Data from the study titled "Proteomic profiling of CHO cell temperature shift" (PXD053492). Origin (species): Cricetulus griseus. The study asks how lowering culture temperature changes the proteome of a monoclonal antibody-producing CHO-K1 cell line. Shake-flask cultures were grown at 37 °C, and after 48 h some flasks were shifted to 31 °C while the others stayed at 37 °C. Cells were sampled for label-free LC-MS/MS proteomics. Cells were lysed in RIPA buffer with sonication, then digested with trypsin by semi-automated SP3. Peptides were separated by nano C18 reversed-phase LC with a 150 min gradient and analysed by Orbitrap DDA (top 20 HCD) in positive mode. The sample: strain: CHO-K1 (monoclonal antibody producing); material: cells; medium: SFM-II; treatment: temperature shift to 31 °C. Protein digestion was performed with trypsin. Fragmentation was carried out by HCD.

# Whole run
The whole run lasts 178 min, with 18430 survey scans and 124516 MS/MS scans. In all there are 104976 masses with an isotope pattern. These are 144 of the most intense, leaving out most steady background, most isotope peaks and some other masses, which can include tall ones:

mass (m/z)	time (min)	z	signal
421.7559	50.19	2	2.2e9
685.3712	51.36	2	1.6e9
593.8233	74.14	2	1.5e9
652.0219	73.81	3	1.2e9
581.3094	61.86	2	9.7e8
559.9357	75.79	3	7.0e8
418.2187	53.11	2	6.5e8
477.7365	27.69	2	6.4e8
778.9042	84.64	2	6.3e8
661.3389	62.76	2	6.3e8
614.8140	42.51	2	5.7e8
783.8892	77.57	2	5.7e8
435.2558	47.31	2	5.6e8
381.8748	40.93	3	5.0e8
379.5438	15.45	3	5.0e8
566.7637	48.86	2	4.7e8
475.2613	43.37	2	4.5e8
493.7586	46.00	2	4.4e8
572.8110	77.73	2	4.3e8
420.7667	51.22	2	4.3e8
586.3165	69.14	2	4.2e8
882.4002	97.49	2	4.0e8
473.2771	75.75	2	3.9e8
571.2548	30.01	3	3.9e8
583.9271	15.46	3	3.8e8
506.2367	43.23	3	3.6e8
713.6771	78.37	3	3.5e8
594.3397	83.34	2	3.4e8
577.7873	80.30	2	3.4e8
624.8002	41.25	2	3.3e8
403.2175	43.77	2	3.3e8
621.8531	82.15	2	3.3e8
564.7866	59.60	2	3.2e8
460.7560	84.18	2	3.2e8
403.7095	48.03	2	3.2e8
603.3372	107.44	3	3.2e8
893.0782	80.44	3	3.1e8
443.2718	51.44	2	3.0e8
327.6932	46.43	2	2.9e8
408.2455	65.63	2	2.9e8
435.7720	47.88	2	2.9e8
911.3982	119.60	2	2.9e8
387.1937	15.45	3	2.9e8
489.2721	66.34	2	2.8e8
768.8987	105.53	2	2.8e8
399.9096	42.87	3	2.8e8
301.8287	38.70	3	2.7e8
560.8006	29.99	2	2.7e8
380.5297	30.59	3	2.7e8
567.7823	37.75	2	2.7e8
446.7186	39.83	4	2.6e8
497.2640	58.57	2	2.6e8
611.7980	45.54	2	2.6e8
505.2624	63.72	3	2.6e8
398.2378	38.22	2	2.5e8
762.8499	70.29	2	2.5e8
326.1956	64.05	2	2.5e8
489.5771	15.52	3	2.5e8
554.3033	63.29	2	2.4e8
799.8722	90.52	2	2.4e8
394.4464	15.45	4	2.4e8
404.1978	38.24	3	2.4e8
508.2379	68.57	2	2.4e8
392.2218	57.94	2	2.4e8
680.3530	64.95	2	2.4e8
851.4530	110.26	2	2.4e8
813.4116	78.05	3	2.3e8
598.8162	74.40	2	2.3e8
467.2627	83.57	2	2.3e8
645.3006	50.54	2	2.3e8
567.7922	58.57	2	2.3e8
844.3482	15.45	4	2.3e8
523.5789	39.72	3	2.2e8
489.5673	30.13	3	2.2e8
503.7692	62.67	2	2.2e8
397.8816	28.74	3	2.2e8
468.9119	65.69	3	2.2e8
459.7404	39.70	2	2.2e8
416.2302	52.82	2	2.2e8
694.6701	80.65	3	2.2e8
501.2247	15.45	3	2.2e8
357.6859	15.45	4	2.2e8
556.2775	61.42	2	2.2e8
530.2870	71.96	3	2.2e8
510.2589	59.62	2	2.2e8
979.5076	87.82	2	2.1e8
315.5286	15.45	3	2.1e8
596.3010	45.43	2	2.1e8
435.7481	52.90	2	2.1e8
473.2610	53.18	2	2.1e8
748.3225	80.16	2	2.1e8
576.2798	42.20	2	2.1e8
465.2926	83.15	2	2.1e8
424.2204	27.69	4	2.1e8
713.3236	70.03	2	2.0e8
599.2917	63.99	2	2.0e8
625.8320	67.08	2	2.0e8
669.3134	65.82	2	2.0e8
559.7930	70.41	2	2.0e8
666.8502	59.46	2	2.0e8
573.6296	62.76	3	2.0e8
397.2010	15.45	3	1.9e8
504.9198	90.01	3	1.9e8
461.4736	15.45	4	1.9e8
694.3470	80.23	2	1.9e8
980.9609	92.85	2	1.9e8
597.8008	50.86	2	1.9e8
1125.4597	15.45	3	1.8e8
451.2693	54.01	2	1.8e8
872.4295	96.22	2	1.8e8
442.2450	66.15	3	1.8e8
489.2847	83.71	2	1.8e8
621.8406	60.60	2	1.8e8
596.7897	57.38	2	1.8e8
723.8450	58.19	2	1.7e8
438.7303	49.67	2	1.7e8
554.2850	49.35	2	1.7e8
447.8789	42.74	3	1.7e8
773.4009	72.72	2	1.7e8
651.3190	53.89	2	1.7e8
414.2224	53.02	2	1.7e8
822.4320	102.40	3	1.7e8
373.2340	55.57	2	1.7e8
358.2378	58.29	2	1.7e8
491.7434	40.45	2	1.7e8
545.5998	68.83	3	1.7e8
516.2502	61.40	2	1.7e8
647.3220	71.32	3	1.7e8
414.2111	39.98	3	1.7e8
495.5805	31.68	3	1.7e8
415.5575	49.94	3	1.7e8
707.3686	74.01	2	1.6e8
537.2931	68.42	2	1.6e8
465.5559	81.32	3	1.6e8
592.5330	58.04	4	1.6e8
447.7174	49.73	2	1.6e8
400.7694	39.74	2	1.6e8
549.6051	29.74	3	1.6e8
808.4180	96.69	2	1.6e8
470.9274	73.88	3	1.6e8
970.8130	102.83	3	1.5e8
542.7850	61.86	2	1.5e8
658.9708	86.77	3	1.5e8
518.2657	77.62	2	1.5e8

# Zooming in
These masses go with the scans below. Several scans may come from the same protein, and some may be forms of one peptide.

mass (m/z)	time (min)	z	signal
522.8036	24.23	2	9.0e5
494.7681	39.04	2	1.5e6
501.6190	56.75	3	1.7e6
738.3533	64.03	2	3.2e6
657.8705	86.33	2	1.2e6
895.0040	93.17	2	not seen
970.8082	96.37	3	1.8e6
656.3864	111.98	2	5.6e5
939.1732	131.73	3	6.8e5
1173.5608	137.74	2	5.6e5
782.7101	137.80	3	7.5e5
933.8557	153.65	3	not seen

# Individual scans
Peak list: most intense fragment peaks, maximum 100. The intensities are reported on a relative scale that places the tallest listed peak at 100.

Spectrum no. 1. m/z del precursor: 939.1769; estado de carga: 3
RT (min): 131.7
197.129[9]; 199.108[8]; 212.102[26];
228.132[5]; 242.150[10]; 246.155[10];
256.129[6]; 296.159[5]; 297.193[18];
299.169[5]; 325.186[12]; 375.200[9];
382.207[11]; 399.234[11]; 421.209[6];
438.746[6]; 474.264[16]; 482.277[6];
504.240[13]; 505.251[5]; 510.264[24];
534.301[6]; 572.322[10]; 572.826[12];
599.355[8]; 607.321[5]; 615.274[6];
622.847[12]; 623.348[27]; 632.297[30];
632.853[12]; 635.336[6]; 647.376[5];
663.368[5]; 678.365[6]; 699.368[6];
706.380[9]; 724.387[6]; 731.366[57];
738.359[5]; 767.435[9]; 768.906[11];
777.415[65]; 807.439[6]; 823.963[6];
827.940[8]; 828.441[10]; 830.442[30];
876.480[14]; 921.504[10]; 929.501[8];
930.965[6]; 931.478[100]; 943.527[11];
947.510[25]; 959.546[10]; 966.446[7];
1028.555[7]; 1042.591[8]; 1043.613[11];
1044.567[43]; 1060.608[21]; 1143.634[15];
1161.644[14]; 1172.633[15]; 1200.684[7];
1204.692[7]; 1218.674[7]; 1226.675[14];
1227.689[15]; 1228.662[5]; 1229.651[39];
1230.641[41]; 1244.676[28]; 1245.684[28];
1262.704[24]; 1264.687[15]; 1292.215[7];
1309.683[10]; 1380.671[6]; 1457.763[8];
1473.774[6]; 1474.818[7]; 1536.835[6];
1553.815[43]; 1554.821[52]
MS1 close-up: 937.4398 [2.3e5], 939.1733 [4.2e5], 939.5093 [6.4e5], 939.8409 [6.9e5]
Best candidate: TPPPELLQALTTPGGLGQLTVVQEEAR
Estimated confidence: very high, 99%
Competing matches: nothing close
Source protein: Huntingtin (Htt, A0A9J7J5N8)
Fragment assignments:
199.108  b2
212.102  internal-PGG
228.132  internal-VQ
242.150  internal-LQ
246.155  y2
256.129  internal-TPG
296.159  b3
299.169  internal-LGQ
325.186  internal-PGGL
375.200  y3
382.207  internal-PGGLG
421.209  internal-PPPE
504.240  y4
510.264  internal-PGGLGQ
615.274  y5-17
632.297  y5
635.336  b6
647.376  internal-PPPELL
663.368  y12-17(2+)
731.366  y6
768.906  y15-17(2+)
777.415  y15(2+)
827.940  y16(2+)
828.441  y16(2+) iso1
830.442  y7
876.480  b8
929.501  b9-18
931.478  y8
947.510  b9
1042.591  b10-18
1044.567  y9
1060.608  b10
1143.634  b11-18
1161.644  b11
1172.633  y10
1229.651  y11
1244.676  b12-18
1245.684  b12-17
1262.704  b12
1473.774  b15
1553.815  y15
1554.821  y15 iso1

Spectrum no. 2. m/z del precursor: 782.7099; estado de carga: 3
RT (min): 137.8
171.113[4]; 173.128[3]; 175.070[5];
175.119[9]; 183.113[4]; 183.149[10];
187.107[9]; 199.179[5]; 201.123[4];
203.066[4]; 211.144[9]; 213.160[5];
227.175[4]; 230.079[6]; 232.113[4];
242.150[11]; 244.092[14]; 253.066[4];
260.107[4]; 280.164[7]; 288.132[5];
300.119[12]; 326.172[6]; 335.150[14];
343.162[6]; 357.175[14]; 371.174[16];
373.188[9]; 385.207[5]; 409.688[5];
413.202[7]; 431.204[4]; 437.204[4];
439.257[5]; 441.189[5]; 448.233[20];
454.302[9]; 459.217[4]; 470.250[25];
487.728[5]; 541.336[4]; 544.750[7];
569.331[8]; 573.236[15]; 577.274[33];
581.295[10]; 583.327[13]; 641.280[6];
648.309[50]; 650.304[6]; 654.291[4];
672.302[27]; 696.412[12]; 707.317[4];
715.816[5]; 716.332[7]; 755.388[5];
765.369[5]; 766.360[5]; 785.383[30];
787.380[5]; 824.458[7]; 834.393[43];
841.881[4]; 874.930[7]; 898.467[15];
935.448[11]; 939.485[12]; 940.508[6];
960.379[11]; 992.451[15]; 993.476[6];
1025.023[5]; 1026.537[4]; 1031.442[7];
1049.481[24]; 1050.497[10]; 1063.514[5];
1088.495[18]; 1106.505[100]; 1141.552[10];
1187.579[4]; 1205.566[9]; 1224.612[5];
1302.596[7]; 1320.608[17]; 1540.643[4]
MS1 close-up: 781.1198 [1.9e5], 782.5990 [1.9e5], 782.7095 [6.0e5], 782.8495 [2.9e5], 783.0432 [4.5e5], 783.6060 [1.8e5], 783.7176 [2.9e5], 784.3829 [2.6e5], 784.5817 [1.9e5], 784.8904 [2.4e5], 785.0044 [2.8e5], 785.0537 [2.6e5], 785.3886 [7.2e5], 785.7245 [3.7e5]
Best candidate: SDPLC[+57.0215]VLLQDVGGGTWAELC[+57.0215]R
Estimated confidence: very high, 99%
Competing matches: nothing close
Source protein: Copine-1 (LOC100756430, A0A9J7H1G1)
Fragment assignments:
175.070  a2
175.119  y1
183.149  internal-PL-28
199.179  internal-LL-28
203.066  b2
211.144  internal-PL
213.160  internal-VL
227.175  internal-LL
232.113  internal-C[+57.0215]V-28
242.150  internal-LQ
244.092  internal-QD
260.107  internal-C[+57.0215]V
288.132  internal-TW
300.119  b3
326.172  internal-DPL
335.150  y2
343.162  internal-QDV
357.175  internal-LQD
371.174  internal-PLC[+57.0215]
373.188  internal-LC[+57.0215]V
385.207  a4
413.202  b4
431.204  y3-17
448.233  y3
454.302  internal-VLLQ
459.217  y7-18(2+)
487.728  y8-18(2+)
544.750  y10-18(2+)
573.236  b5
577.274  y4
583.327  internal-PLC[+57.0215]VL
648.309  y5
654.291  b6-18
672.302  b6
696.412  internal-PLC[+57.0215]VLL
785.383  b7
834.393  y6
898.467  b8
935.448  y7
992.451  y8
1026.537  b9
1049.481  y9
1088.495  y10-18
1106.505  y10
1141.552  b10
1205.566  y11
1302.596  y12-18
1320.608  y12

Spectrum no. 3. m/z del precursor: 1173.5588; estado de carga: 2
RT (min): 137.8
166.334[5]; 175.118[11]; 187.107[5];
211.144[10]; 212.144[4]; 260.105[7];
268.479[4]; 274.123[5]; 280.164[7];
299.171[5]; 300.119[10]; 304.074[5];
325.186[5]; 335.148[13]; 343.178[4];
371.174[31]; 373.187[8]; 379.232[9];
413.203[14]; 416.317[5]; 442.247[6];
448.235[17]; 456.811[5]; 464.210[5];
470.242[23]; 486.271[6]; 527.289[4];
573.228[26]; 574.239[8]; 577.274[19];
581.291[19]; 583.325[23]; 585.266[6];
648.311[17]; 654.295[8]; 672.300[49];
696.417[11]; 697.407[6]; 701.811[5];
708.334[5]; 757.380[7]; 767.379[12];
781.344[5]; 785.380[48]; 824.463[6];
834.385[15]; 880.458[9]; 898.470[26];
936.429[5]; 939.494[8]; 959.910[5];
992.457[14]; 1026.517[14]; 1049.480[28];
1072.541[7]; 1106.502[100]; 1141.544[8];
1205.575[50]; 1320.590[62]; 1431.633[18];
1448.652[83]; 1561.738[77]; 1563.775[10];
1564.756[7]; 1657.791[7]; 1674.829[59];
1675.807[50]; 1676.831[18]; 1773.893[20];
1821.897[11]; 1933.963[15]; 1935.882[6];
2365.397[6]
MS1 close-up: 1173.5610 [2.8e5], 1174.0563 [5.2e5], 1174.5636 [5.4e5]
The same neutral mass as scan 2, at another charge and at about the same time. Shared peaks include scan 2's y4, y5, y6, y8, y9, y10, y11 and y12.
Best candidate: SDPLC[+57.0215]VLLQDVGGGTWAELC[+57.0215]R
Estimated confidence: very high, 99%
Competing matches: nothing close
Source protein: Copine-1 (LOC100756430, A0A9J7H1G1)
Fragment assignments:
175.118  y1
211.144  internal-PL
260.105  internal-C[+57.0215]V
274.123  internal-LC[+57.0215]
300.119  b3
335.148  y2
371.174  internal-PLC[+57.0215]
373.187  internal-LC[+57.0215]V
413.203  b4
448.235  y3
470.242  internal-PLC[+57.0215]V
486.271  internal-LC[+57.0215]VL
573.228  b5
577.274  y4
583.325  internal-PLC[+57.0215]VL
648.311  y5
654.295  b6-18
672.300  b6
767.379  b7-18
785.380  b7
834.385  y6
880.458  b8-18
898.470  b8
992.457  y8
1026.517  b9
1049.480  y9
1072.541  y19(2+)
1106.502  y10
1141.544  b10
1205.575  y11
1320.590  y12
1431.633  y13-17
1448.652  y13
1561.738  y14
1657.791  y15-17
1674.829  y15
1773.893  y16

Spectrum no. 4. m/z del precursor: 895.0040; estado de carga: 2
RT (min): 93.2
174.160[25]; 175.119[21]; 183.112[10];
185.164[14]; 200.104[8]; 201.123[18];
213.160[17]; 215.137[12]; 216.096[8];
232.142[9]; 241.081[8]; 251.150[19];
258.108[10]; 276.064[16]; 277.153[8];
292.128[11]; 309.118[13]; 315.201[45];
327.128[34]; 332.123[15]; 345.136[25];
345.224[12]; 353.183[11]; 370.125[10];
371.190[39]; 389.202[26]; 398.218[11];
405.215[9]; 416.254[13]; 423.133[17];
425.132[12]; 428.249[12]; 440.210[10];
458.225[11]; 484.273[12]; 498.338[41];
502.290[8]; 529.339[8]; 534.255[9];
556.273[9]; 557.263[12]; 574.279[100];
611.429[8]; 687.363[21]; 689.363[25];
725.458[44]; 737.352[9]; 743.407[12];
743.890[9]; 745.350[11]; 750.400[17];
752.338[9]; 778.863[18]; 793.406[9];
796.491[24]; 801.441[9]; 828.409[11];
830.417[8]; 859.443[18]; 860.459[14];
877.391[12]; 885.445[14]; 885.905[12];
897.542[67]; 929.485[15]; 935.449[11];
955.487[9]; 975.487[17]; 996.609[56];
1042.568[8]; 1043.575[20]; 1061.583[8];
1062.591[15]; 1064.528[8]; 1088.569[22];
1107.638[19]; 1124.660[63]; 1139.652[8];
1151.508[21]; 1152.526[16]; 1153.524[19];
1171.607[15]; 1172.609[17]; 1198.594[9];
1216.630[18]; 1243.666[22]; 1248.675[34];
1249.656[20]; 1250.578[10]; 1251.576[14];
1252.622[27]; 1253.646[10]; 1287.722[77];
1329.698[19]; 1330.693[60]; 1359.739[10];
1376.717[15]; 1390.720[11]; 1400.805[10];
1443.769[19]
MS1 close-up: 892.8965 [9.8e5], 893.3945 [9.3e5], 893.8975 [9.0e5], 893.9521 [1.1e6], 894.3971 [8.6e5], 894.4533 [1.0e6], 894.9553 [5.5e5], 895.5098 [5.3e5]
Best candidate: ISSTLYQVTAPVLTPAK
Estimated confidence: very high, 99%
Competing matches: nothing close
Source protein: Dolichyl-diphosphooligosaccharide--protein glycosyltransferase subunit KCP2 (Krtcap2, G3HC53)
Fragment assignments:
183.112  b2-18
201.123  b2
315.201  y3
371.190  b4-18
389.202  b4
405.215  internal-LYQ
416.254  y4
484.273  b5-18
502.290  b5
529.339  y5
725.458  y7
793.406  b7
796.491  y8
897.542  y9
996.609  y10
1107.638  y11-17
1124.660  y11
1243.666  b12-17
1287.722  y12
1400.805  y13

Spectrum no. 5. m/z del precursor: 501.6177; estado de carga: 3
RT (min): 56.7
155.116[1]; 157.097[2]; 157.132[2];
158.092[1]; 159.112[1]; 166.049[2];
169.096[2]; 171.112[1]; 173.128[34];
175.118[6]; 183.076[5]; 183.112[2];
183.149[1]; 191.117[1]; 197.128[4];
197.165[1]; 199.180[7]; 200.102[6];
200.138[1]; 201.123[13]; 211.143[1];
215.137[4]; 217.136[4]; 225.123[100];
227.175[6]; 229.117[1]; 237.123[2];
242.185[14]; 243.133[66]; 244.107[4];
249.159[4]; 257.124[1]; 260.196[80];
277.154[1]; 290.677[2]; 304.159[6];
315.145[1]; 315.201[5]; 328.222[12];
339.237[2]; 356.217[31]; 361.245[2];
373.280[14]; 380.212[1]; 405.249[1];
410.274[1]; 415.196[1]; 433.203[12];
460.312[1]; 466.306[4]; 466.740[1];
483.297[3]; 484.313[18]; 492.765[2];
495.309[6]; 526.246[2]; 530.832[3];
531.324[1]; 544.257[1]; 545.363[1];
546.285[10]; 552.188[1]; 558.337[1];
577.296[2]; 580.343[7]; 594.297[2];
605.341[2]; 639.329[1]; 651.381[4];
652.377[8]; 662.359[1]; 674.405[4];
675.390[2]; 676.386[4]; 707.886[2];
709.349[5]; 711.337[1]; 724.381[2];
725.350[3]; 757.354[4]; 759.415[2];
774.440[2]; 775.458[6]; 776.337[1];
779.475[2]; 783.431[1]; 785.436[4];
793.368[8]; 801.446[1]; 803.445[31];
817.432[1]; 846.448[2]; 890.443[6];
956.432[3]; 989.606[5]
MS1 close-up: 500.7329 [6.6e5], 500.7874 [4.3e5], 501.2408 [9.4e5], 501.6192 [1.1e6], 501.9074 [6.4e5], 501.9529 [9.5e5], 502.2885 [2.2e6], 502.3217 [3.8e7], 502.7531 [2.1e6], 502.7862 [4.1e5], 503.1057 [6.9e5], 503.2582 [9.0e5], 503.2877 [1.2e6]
Best candidate: AQGWAPLKAPPAPAK
Estimated confidence: high, 90%
Competing matches: nothing close
Source protein: Copine-1 (LOC100756430, A0A9J7H1G1)
Fragment assignments:
183.076  b2-17
200.102  b2
200.138  y2-18
201.123  y2-17
257.124  b3
290.677  y6(2+)
315.201  y3
495.309  y10(2+)
530.832  y11(2+)
580.343  y6
651.381  y7
652.377  y13(2+)
707.886  y14-17(2+)
724.381  b7
779.475  y8
989.606  y10
Looks chimeric with: KLYGDTDYLEER [z=3] - y1 175.118, b2 242.185, y2 304.159, b3 405.249, y3 433.203, y4 546.285, b5 577.296, y5 709.349, b7 793.368, b8 956.432

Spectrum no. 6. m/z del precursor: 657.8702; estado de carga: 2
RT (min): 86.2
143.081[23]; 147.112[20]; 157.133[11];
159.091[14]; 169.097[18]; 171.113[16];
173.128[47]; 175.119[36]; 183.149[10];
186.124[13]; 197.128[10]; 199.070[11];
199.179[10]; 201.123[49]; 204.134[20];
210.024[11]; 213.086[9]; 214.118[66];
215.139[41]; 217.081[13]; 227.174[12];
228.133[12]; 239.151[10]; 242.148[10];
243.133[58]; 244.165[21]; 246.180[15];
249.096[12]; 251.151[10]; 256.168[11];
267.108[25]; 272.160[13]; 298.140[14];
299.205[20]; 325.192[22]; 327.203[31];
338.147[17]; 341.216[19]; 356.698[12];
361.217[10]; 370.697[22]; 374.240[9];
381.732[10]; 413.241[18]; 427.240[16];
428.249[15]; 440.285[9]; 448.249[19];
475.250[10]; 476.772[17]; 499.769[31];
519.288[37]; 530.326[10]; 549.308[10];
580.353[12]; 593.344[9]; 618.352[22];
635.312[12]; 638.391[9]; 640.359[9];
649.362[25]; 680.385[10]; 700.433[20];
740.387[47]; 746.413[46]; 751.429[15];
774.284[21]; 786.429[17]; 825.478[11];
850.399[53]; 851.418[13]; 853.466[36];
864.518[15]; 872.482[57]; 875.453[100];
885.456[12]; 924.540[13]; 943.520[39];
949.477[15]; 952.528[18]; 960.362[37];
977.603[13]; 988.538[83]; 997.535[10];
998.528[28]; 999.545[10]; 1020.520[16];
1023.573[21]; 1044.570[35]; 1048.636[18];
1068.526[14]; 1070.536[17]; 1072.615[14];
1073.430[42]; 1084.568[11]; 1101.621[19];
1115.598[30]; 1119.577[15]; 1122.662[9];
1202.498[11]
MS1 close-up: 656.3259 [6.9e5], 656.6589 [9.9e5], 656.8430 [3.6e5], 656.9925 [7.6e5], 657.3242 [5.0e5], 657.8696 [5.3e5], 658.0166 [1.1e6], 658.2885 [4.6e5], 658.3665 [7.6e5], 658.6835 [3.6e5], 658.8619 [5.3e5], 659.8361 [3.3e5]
Best candidate: AAALLEQVASSVR
Estimated confidence: very high, 99%
Competing matches: nothing close
Source protein: Nesprin-3 (Syne3, G3HZ73)
Fragment assignments:
143.081  b2
175.119  y1
186.124  a3
214.118  b3
299.205  a4
327.203  b4
361.217  y3
440.285  b5
448.249  y4
519.288  y5
618.352  y6
649.362  precursor-17(2+)
746.413  y7
875.453  y8
988.538  y9
1101.621  y10
Looks chimeric with: VRPLNC[+57.0215]IVAVSQNM[+15.9949]GIGK [z=3] - y1 147.112, y2 204.134, y4 374.240, b5 580.353, y6 635.312, b6 740.387, b7 853.466, y9 949.477, b9 1023.573, y11 1119.577

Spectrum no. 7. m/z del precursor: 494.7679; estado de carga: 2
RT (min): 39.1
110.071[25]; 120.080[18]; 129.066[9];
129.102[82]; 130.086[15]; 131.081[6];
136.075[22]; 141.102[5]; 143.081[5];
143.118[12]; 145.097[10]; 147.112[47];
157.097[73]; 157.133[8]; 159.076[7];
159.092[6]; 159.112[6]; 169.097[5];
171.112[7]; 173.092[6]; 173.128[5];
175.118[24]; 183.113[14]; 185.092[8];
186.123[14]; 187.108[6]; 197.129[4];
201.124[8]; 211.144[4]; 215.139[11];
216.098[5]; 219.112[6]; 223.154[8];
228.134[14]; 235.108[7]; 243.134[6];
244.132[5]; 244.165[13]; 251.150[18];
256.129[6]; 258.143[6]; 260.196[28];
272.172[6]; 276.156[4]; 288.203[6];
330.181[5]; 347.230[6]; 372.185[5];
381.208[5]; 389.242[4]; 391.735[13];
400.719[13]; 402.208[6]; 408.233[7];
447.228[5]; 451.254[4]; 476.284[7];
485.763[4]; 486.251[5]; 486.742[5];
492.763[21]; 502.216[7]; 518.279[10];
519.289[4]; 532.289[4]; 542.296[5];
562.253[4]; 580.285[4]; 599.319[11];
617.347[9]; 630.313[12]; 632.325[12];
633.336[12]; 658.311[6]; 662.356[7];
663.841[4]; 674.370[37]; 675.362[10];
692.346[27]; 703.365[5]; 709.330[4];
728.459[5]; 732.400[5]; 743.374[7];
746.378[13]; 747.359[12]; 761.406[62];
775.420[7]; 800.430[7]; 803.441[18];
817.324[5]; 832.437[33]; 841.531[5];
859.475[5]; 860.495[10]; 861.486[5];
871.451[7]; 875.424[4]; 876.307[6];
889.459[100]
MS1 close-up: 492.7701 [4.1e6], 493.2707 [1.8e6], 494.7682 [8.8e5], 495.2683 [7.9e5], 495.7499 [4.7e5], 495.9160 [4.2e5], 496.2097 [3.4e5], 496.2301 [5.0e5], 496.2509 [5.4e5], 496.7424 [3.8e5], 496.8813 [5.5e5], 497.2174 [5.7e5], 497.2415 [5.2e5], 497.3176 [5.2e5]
Best candidate: VGASGVEEIK
Estimated confidence: very high, 99%
Competing matches: nothing close
Source protein: non-specific serine/threonine protein kinase (Stk38, A0A3L7IER1)
Fragment assignments:
129.066  internal-GA
129.102  a2
130.086  y1-17
131.081  internal-AS-28
147.112  y1
157.097  b2
159.076  internal-AS
215.139  internal-EI-28
216.098  internal-GAS
228.134  b3
243.134  internal-EI
260.196  y2
372.185  b5
381.208  y7(2+)
389.242  y3
485.763  precursor-18(2+)
486.251  precursor-17(2+)
518.279  y4
617.347  y5
674.370  y6
761.406  y7
832.437  y8
871.451  y9-18
889.459  y9

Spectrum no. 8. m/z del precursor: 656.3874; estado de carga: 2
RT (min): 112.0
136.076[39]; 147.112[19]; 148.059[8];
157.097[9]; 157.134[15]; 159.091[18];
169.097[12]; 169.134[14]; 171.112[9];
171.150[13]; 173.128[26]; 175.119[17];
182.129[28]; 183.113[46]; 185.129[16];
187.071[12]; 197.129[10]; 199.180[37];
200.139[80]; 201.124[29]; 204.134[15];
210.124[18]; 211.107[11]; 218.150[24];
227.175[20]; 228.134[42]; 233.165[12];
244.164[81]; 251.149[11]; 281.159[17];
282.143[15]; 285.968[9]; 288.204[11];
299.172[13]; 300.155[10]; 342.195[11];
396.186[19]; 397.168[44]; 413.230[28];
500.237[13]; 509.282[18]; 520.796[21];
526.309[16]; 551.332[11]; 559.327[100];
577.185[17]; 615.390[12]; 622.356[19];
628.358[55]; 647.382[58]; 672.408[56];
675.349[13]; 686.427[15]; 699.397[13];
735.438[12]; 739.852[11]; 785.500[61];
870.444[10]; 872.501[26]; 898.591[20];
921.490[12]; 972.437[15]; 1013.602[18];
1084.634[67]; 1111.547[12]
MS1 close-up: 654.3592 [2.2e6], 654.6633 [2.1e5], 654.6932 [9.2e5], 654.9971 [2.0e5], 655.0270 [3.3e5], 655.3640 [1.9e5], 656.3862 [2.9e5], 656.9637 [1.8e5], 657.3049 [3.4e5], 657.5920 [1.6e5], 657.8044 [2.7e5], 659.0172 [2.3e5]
Best candidate: QVADIILPMLAK
Estimated confidence: very high, 99%
Competing matches: nothing close
Source protein: Huntingtin (Htt, A0A9J7J5N8)
Fragment assignments:
147.112  y1
157.134  internal-LA-28
171.112  internal-VA
185.129  internal-LA
187.071  internal-AD
199.180  internal-II-28
200.139  a2
201.124  y2-17
210.124  b2-18
211.107  b2-17
218.150  y2
227.175  internal-II
228.134  b2
281.159  b3-18
282.143  b3-17
299.172  b3
300.155  internal-ADI
396.186  b4-18
397.168  b4-17
559.327  y5
622.356  b6-18
647.382  precursor-18(2+)
672.408  y6
735.438  b7-18
785.500  y7
898.591  y8
1013.602  y9
1084.634  y10

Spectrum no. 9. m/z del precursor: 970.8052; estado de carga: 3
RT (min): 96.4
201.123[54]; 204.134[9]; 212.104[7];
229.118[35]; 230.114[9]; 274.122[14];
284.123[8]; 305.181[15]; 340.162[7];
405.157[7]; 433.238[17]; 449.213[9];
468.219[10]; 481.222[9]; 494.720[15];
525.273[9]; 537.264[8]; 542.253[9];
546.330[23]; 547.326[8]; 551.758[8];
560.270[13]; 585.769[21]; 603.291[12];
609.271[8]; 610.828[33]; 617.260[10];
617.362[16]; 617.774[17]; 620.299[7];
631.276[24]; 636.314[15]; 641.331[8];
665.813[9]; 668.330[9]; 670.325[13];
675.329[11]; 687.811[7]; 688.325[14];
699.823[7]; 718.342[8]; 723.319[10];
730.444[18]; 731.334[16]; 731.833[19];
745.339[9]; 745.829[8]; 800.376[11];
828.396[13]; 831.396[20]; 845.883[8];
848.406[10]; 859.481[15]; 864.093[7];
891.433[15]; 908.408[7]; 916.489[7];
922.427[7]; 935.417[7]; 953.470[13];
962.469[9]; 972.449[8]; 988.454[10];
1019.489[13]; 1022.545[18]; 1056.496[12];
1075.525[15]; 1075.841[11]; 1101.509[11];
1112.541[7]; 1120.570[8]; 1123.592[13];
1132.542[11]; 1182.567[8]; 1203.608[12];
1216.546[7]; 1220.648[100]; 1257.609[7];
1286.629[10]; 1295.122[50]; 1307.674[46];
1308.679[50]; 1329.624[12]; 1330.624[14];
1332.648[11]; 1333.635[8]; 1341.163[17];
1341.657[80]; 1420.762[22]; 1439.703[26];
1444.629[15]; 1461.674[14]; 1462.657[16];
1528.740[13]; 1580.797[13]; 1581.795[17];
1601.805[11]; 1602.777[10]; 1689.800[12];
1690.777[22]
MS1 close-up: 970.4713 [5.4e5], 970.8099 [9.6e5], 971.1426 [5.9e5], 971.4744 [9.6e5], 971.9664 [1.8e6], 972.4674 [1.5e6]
Best candidate: VEPADRYPQC[+57.0215]LC[+57.0215]LSPTYELALQTGK at M+1
Estimated confidence: moderate, 65%
Competing matches: VEPADRYPQ[+0.9840]C[+57.0215]LC[+57.0215]LSPTYELALQTGK (very low, 20%)
A deamidated peptide is hard to tell from a heavier isotope of the unmodified one.
Source protein: RNA helicase (LOC100766941, G3IG25)
Fragment assignments (first sequence):
201.123  a2
204.134  y2
229.118  b2
284.123  internal-PAD
305.181  y3
433.238  y4
546.330  y5
603.291  internal-PADRY
610.828  y11(2+)
617.362  y6
668.330  b6
675.329  internal-PTYELA
730.444  y7
745.339  b12(2+)
831.396  b7
859.481  y8
935.417  b16-18(2+)
1022.545  y9
1056.496  b9
1112.541  y19-18(2+)
1123.592  y10
1182.567  b20(2+)
1203.608  y11-17
1216.546  b10
1220.648  y11
1307.674  y12
1308.679  y12 iso1
1329.624  b11
1330.624  b11 iso1
1332.648  y23-17(2+)
1341.163  y23(2+)
1341.657  y23(2+) iso1
1420.762  y13
1580.797  y14
1581.795  y14 iso1
1689.800  b14

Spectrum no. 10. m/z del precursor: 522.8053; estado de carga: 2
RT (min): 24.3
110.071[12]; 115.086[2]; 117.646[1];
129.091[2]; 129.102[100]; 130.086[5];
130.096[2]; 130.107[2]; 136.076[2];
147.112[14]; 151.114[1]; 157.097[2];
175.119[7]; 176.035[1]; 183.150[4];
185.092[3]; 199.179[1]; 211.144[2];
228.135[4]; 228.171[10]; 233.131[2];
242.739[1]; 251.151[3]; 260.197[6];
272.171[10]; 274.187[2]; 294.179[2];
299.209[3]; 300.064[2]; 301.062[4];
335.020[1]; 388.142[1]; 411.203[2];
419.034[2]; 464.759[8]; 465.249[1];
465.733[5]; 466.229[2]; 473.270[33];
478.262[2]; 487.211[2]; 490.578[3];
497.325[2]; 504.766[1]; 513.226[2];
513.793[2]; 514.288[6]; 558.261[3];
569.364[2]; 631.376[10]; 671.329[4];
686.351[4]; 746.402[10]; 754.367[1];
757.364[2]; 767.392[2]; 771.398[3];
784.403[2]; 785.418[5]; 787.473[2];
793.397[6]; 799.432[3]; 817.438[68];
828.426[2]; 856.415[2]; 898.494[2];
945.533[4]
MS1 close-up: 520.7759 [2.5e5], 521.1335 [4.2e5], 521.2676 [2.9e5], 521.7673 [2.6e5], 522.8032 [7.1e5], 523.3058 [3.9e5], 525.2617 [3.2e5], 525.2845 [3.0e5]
Best candidate: VKADTNGVIK
Estimated confidence: very high, 99%
Competing matches: nothing close
Source protein: RNA helicase (LOC100766941, G3IG25)
Fragment assignments:
129.102  y1-18
130.086  y1-17
130.107  y1-18 iso1
147.112  y1
157.097  internal-GV
211.144  b2-17
228.171  b2
260.197  y2
299.209  b3
388.142  internal-DTNG
464.759  y9-17(2+)
473.270  y9(2+)
513.793  precursor-18(2+)
514.288  precursor-17(2+)
631.376  y6
686.351  b7
746.402  y7
767.392  b8-18
785.418  b8
799.432  y8-18
817.438  y8
898.494  b9
945.533  y9

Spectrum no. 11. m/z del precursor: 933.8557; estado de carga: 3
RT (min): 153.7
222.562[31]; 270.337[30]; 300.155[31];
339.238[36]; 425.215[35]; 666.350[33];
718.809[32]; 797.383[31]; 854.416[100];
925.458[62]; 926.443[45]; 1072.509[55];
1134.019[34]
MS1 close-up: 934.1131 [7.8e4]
Best candidate: VVGTGTSLALSSLLSLLLFAGMQIYSR at M+2
Estimated confidence: low, 60%
Competing matches: nothing close
Source protein: Dolichyl-diphosphooligosaccharide--protein glycosyltransferase subunit KCP2 (Krtcap2, G3HC53), if the peptide is right
Fragment assignments:
425.215  y3
666.350  y5
797.383  y6
854.416  y7
925.458  y8
1072.509  y9

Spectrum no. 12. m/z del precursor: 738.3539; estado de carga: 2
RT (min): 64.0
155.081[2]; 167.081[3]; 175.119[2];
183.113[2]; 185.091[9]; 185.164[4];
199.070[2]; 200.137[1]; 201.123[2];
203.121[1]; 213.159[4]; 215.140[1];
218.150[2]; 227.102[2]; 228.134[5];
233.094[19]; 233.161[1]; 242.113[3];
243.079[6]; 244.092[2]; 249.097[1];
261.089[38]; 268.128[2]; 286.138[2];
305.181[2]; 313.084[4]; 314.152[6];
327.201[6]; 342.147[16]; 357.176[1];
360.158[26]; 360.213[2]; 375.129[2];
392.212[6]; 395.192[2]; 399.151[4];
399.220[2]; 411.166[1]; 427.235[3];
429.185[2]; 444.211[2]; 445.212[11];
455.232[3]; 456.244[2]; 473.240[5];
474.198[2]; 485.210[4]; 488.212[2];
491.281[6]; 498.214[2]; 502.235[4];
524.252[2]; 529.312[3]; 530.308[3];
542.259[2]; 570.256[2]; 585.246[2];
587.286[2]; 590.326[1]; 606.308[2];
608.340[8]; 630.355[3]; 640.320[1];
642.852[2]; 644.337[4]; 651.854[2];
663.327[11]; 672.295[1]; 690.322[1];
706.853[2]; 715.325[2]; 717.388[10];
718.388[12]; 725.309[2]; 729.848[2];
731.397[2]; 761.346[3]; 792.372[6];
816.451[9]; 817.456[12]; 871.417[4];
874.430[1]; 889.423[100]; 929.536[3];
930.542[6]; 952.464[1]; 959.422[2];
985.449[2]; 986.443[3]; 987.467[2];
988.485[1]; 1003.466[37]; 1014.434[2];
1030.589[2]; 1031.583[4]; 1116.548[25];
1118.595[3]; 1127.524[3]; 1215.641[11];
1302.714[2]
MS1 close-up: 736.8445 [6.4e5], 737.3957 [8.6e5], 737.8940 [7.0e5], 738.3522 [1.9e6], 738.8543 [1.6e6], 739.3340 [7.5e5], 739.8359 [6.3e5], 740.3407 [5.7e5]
Best candidate: EMVLNPEGDVSSAK
Estimated confidence: very high, 99%
Competing matches: nothing close
Source protein: Copine-1 (LOC100756430, A0A9J7H1G1)
Fragment assignments:
185.164  internal-VL-28
200.137  y2-18
201.123  y2-17
213.159  internal-VL
218.150  y2
227.102  internal-PE
228.134  internal-LN
233.094  a2
243.079  b2-18
261.089  b2
305.181  y3
327.201  internal-VLN
342.147  b3-18
360.158  b3
392.212  y4
399.151  internal-PEGD
445.212  y9(2+)
455.232  b4-18
473.240  b4
491.281  y5
502.235  y10(2+)
570.256  b5-17
585.246  internal-PEGDVS
587.286  b5
606.308  y6
663.327  y7
729.848  precursor-17(2+)
792.372  y8
871.417  y9-18
889.423  y9
986.443  y10-17
1003.466  y10
1116.548  y11
Looks chimeric with: ATSPSTLVSTGPISR [z=2] - y1 175.119, b4 357.176, b5 444.211, y5 529.312, y6 630.355, y7 717.388, y8 816.451, y9 929.536, y10 1030.589

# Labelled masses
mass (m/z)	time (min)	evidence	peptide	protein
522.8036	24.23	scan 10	VKADTNGVIK	RNA helicase (G3IG25)
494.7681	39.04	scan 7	VGASGVEEIK	Stk38
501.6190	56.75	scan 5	AQGWAPLKAPPAPAK	Copine-1 (A0A9J7H1G1)
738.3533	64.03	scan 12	EMVLNPEGDVSSAK	Copine-1 (A0A9J7H1G1)
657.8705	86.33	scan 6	AAALLEQVASSVR	Syne3
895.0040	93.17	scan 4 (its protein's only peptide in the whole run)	ISSTLYQVTAPVLTPAK	Krtcap2 (rests on one peptide)
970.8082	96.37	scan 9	VEPADRYPQC[+57.0215]LC[+57.0215]LSPTYELALQTGK at M+1 (uncertain)	RNA helicase (G3IG25)
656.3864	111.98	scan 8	QVADIILPMLAK	Htt
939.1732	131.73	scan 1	TPPPELLQALTTPGGLGQLTVVQEEAR	Htt
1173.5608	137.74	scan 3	SDPLC[+57.0215]VLLQDVGGGTWAELC[+57.0215]R	Copine-1 (A0A9J7H1G1)
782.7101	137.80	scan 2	SDPLC[+57.0215]VLLQDVGGGTWAELC[+57.0215]R	Copine-1 (A0A9J7H1G1)
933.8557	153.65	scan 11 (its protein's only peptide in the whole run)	VVGTGTSLALSSLLSLLLFAGMQIYSR at M+2 (uncertain)	Krtcap2, if the peptide is right (rests on one peptide)

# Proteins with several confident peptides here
- Scans 1 and 8: 2 peptides of Huntingtin (Htt, A0A9J7J5N8). These scans cover residues 379-405 and 1603-1614 of its 3135 residues.
- Scans 2, 3, 5 and 12: 3 peptides of Copine-1 (LOC100756430, A0A9J7H1G1). These scans cover residues 530-543, 952-972 and 1441-1455 of its 1463 residues.
- Scans 9 and 10: 2 peptides of RNA helicase (LOC100766941, G3IG25). These scans cover residues 30-39 and 155-179 of its 478 residues.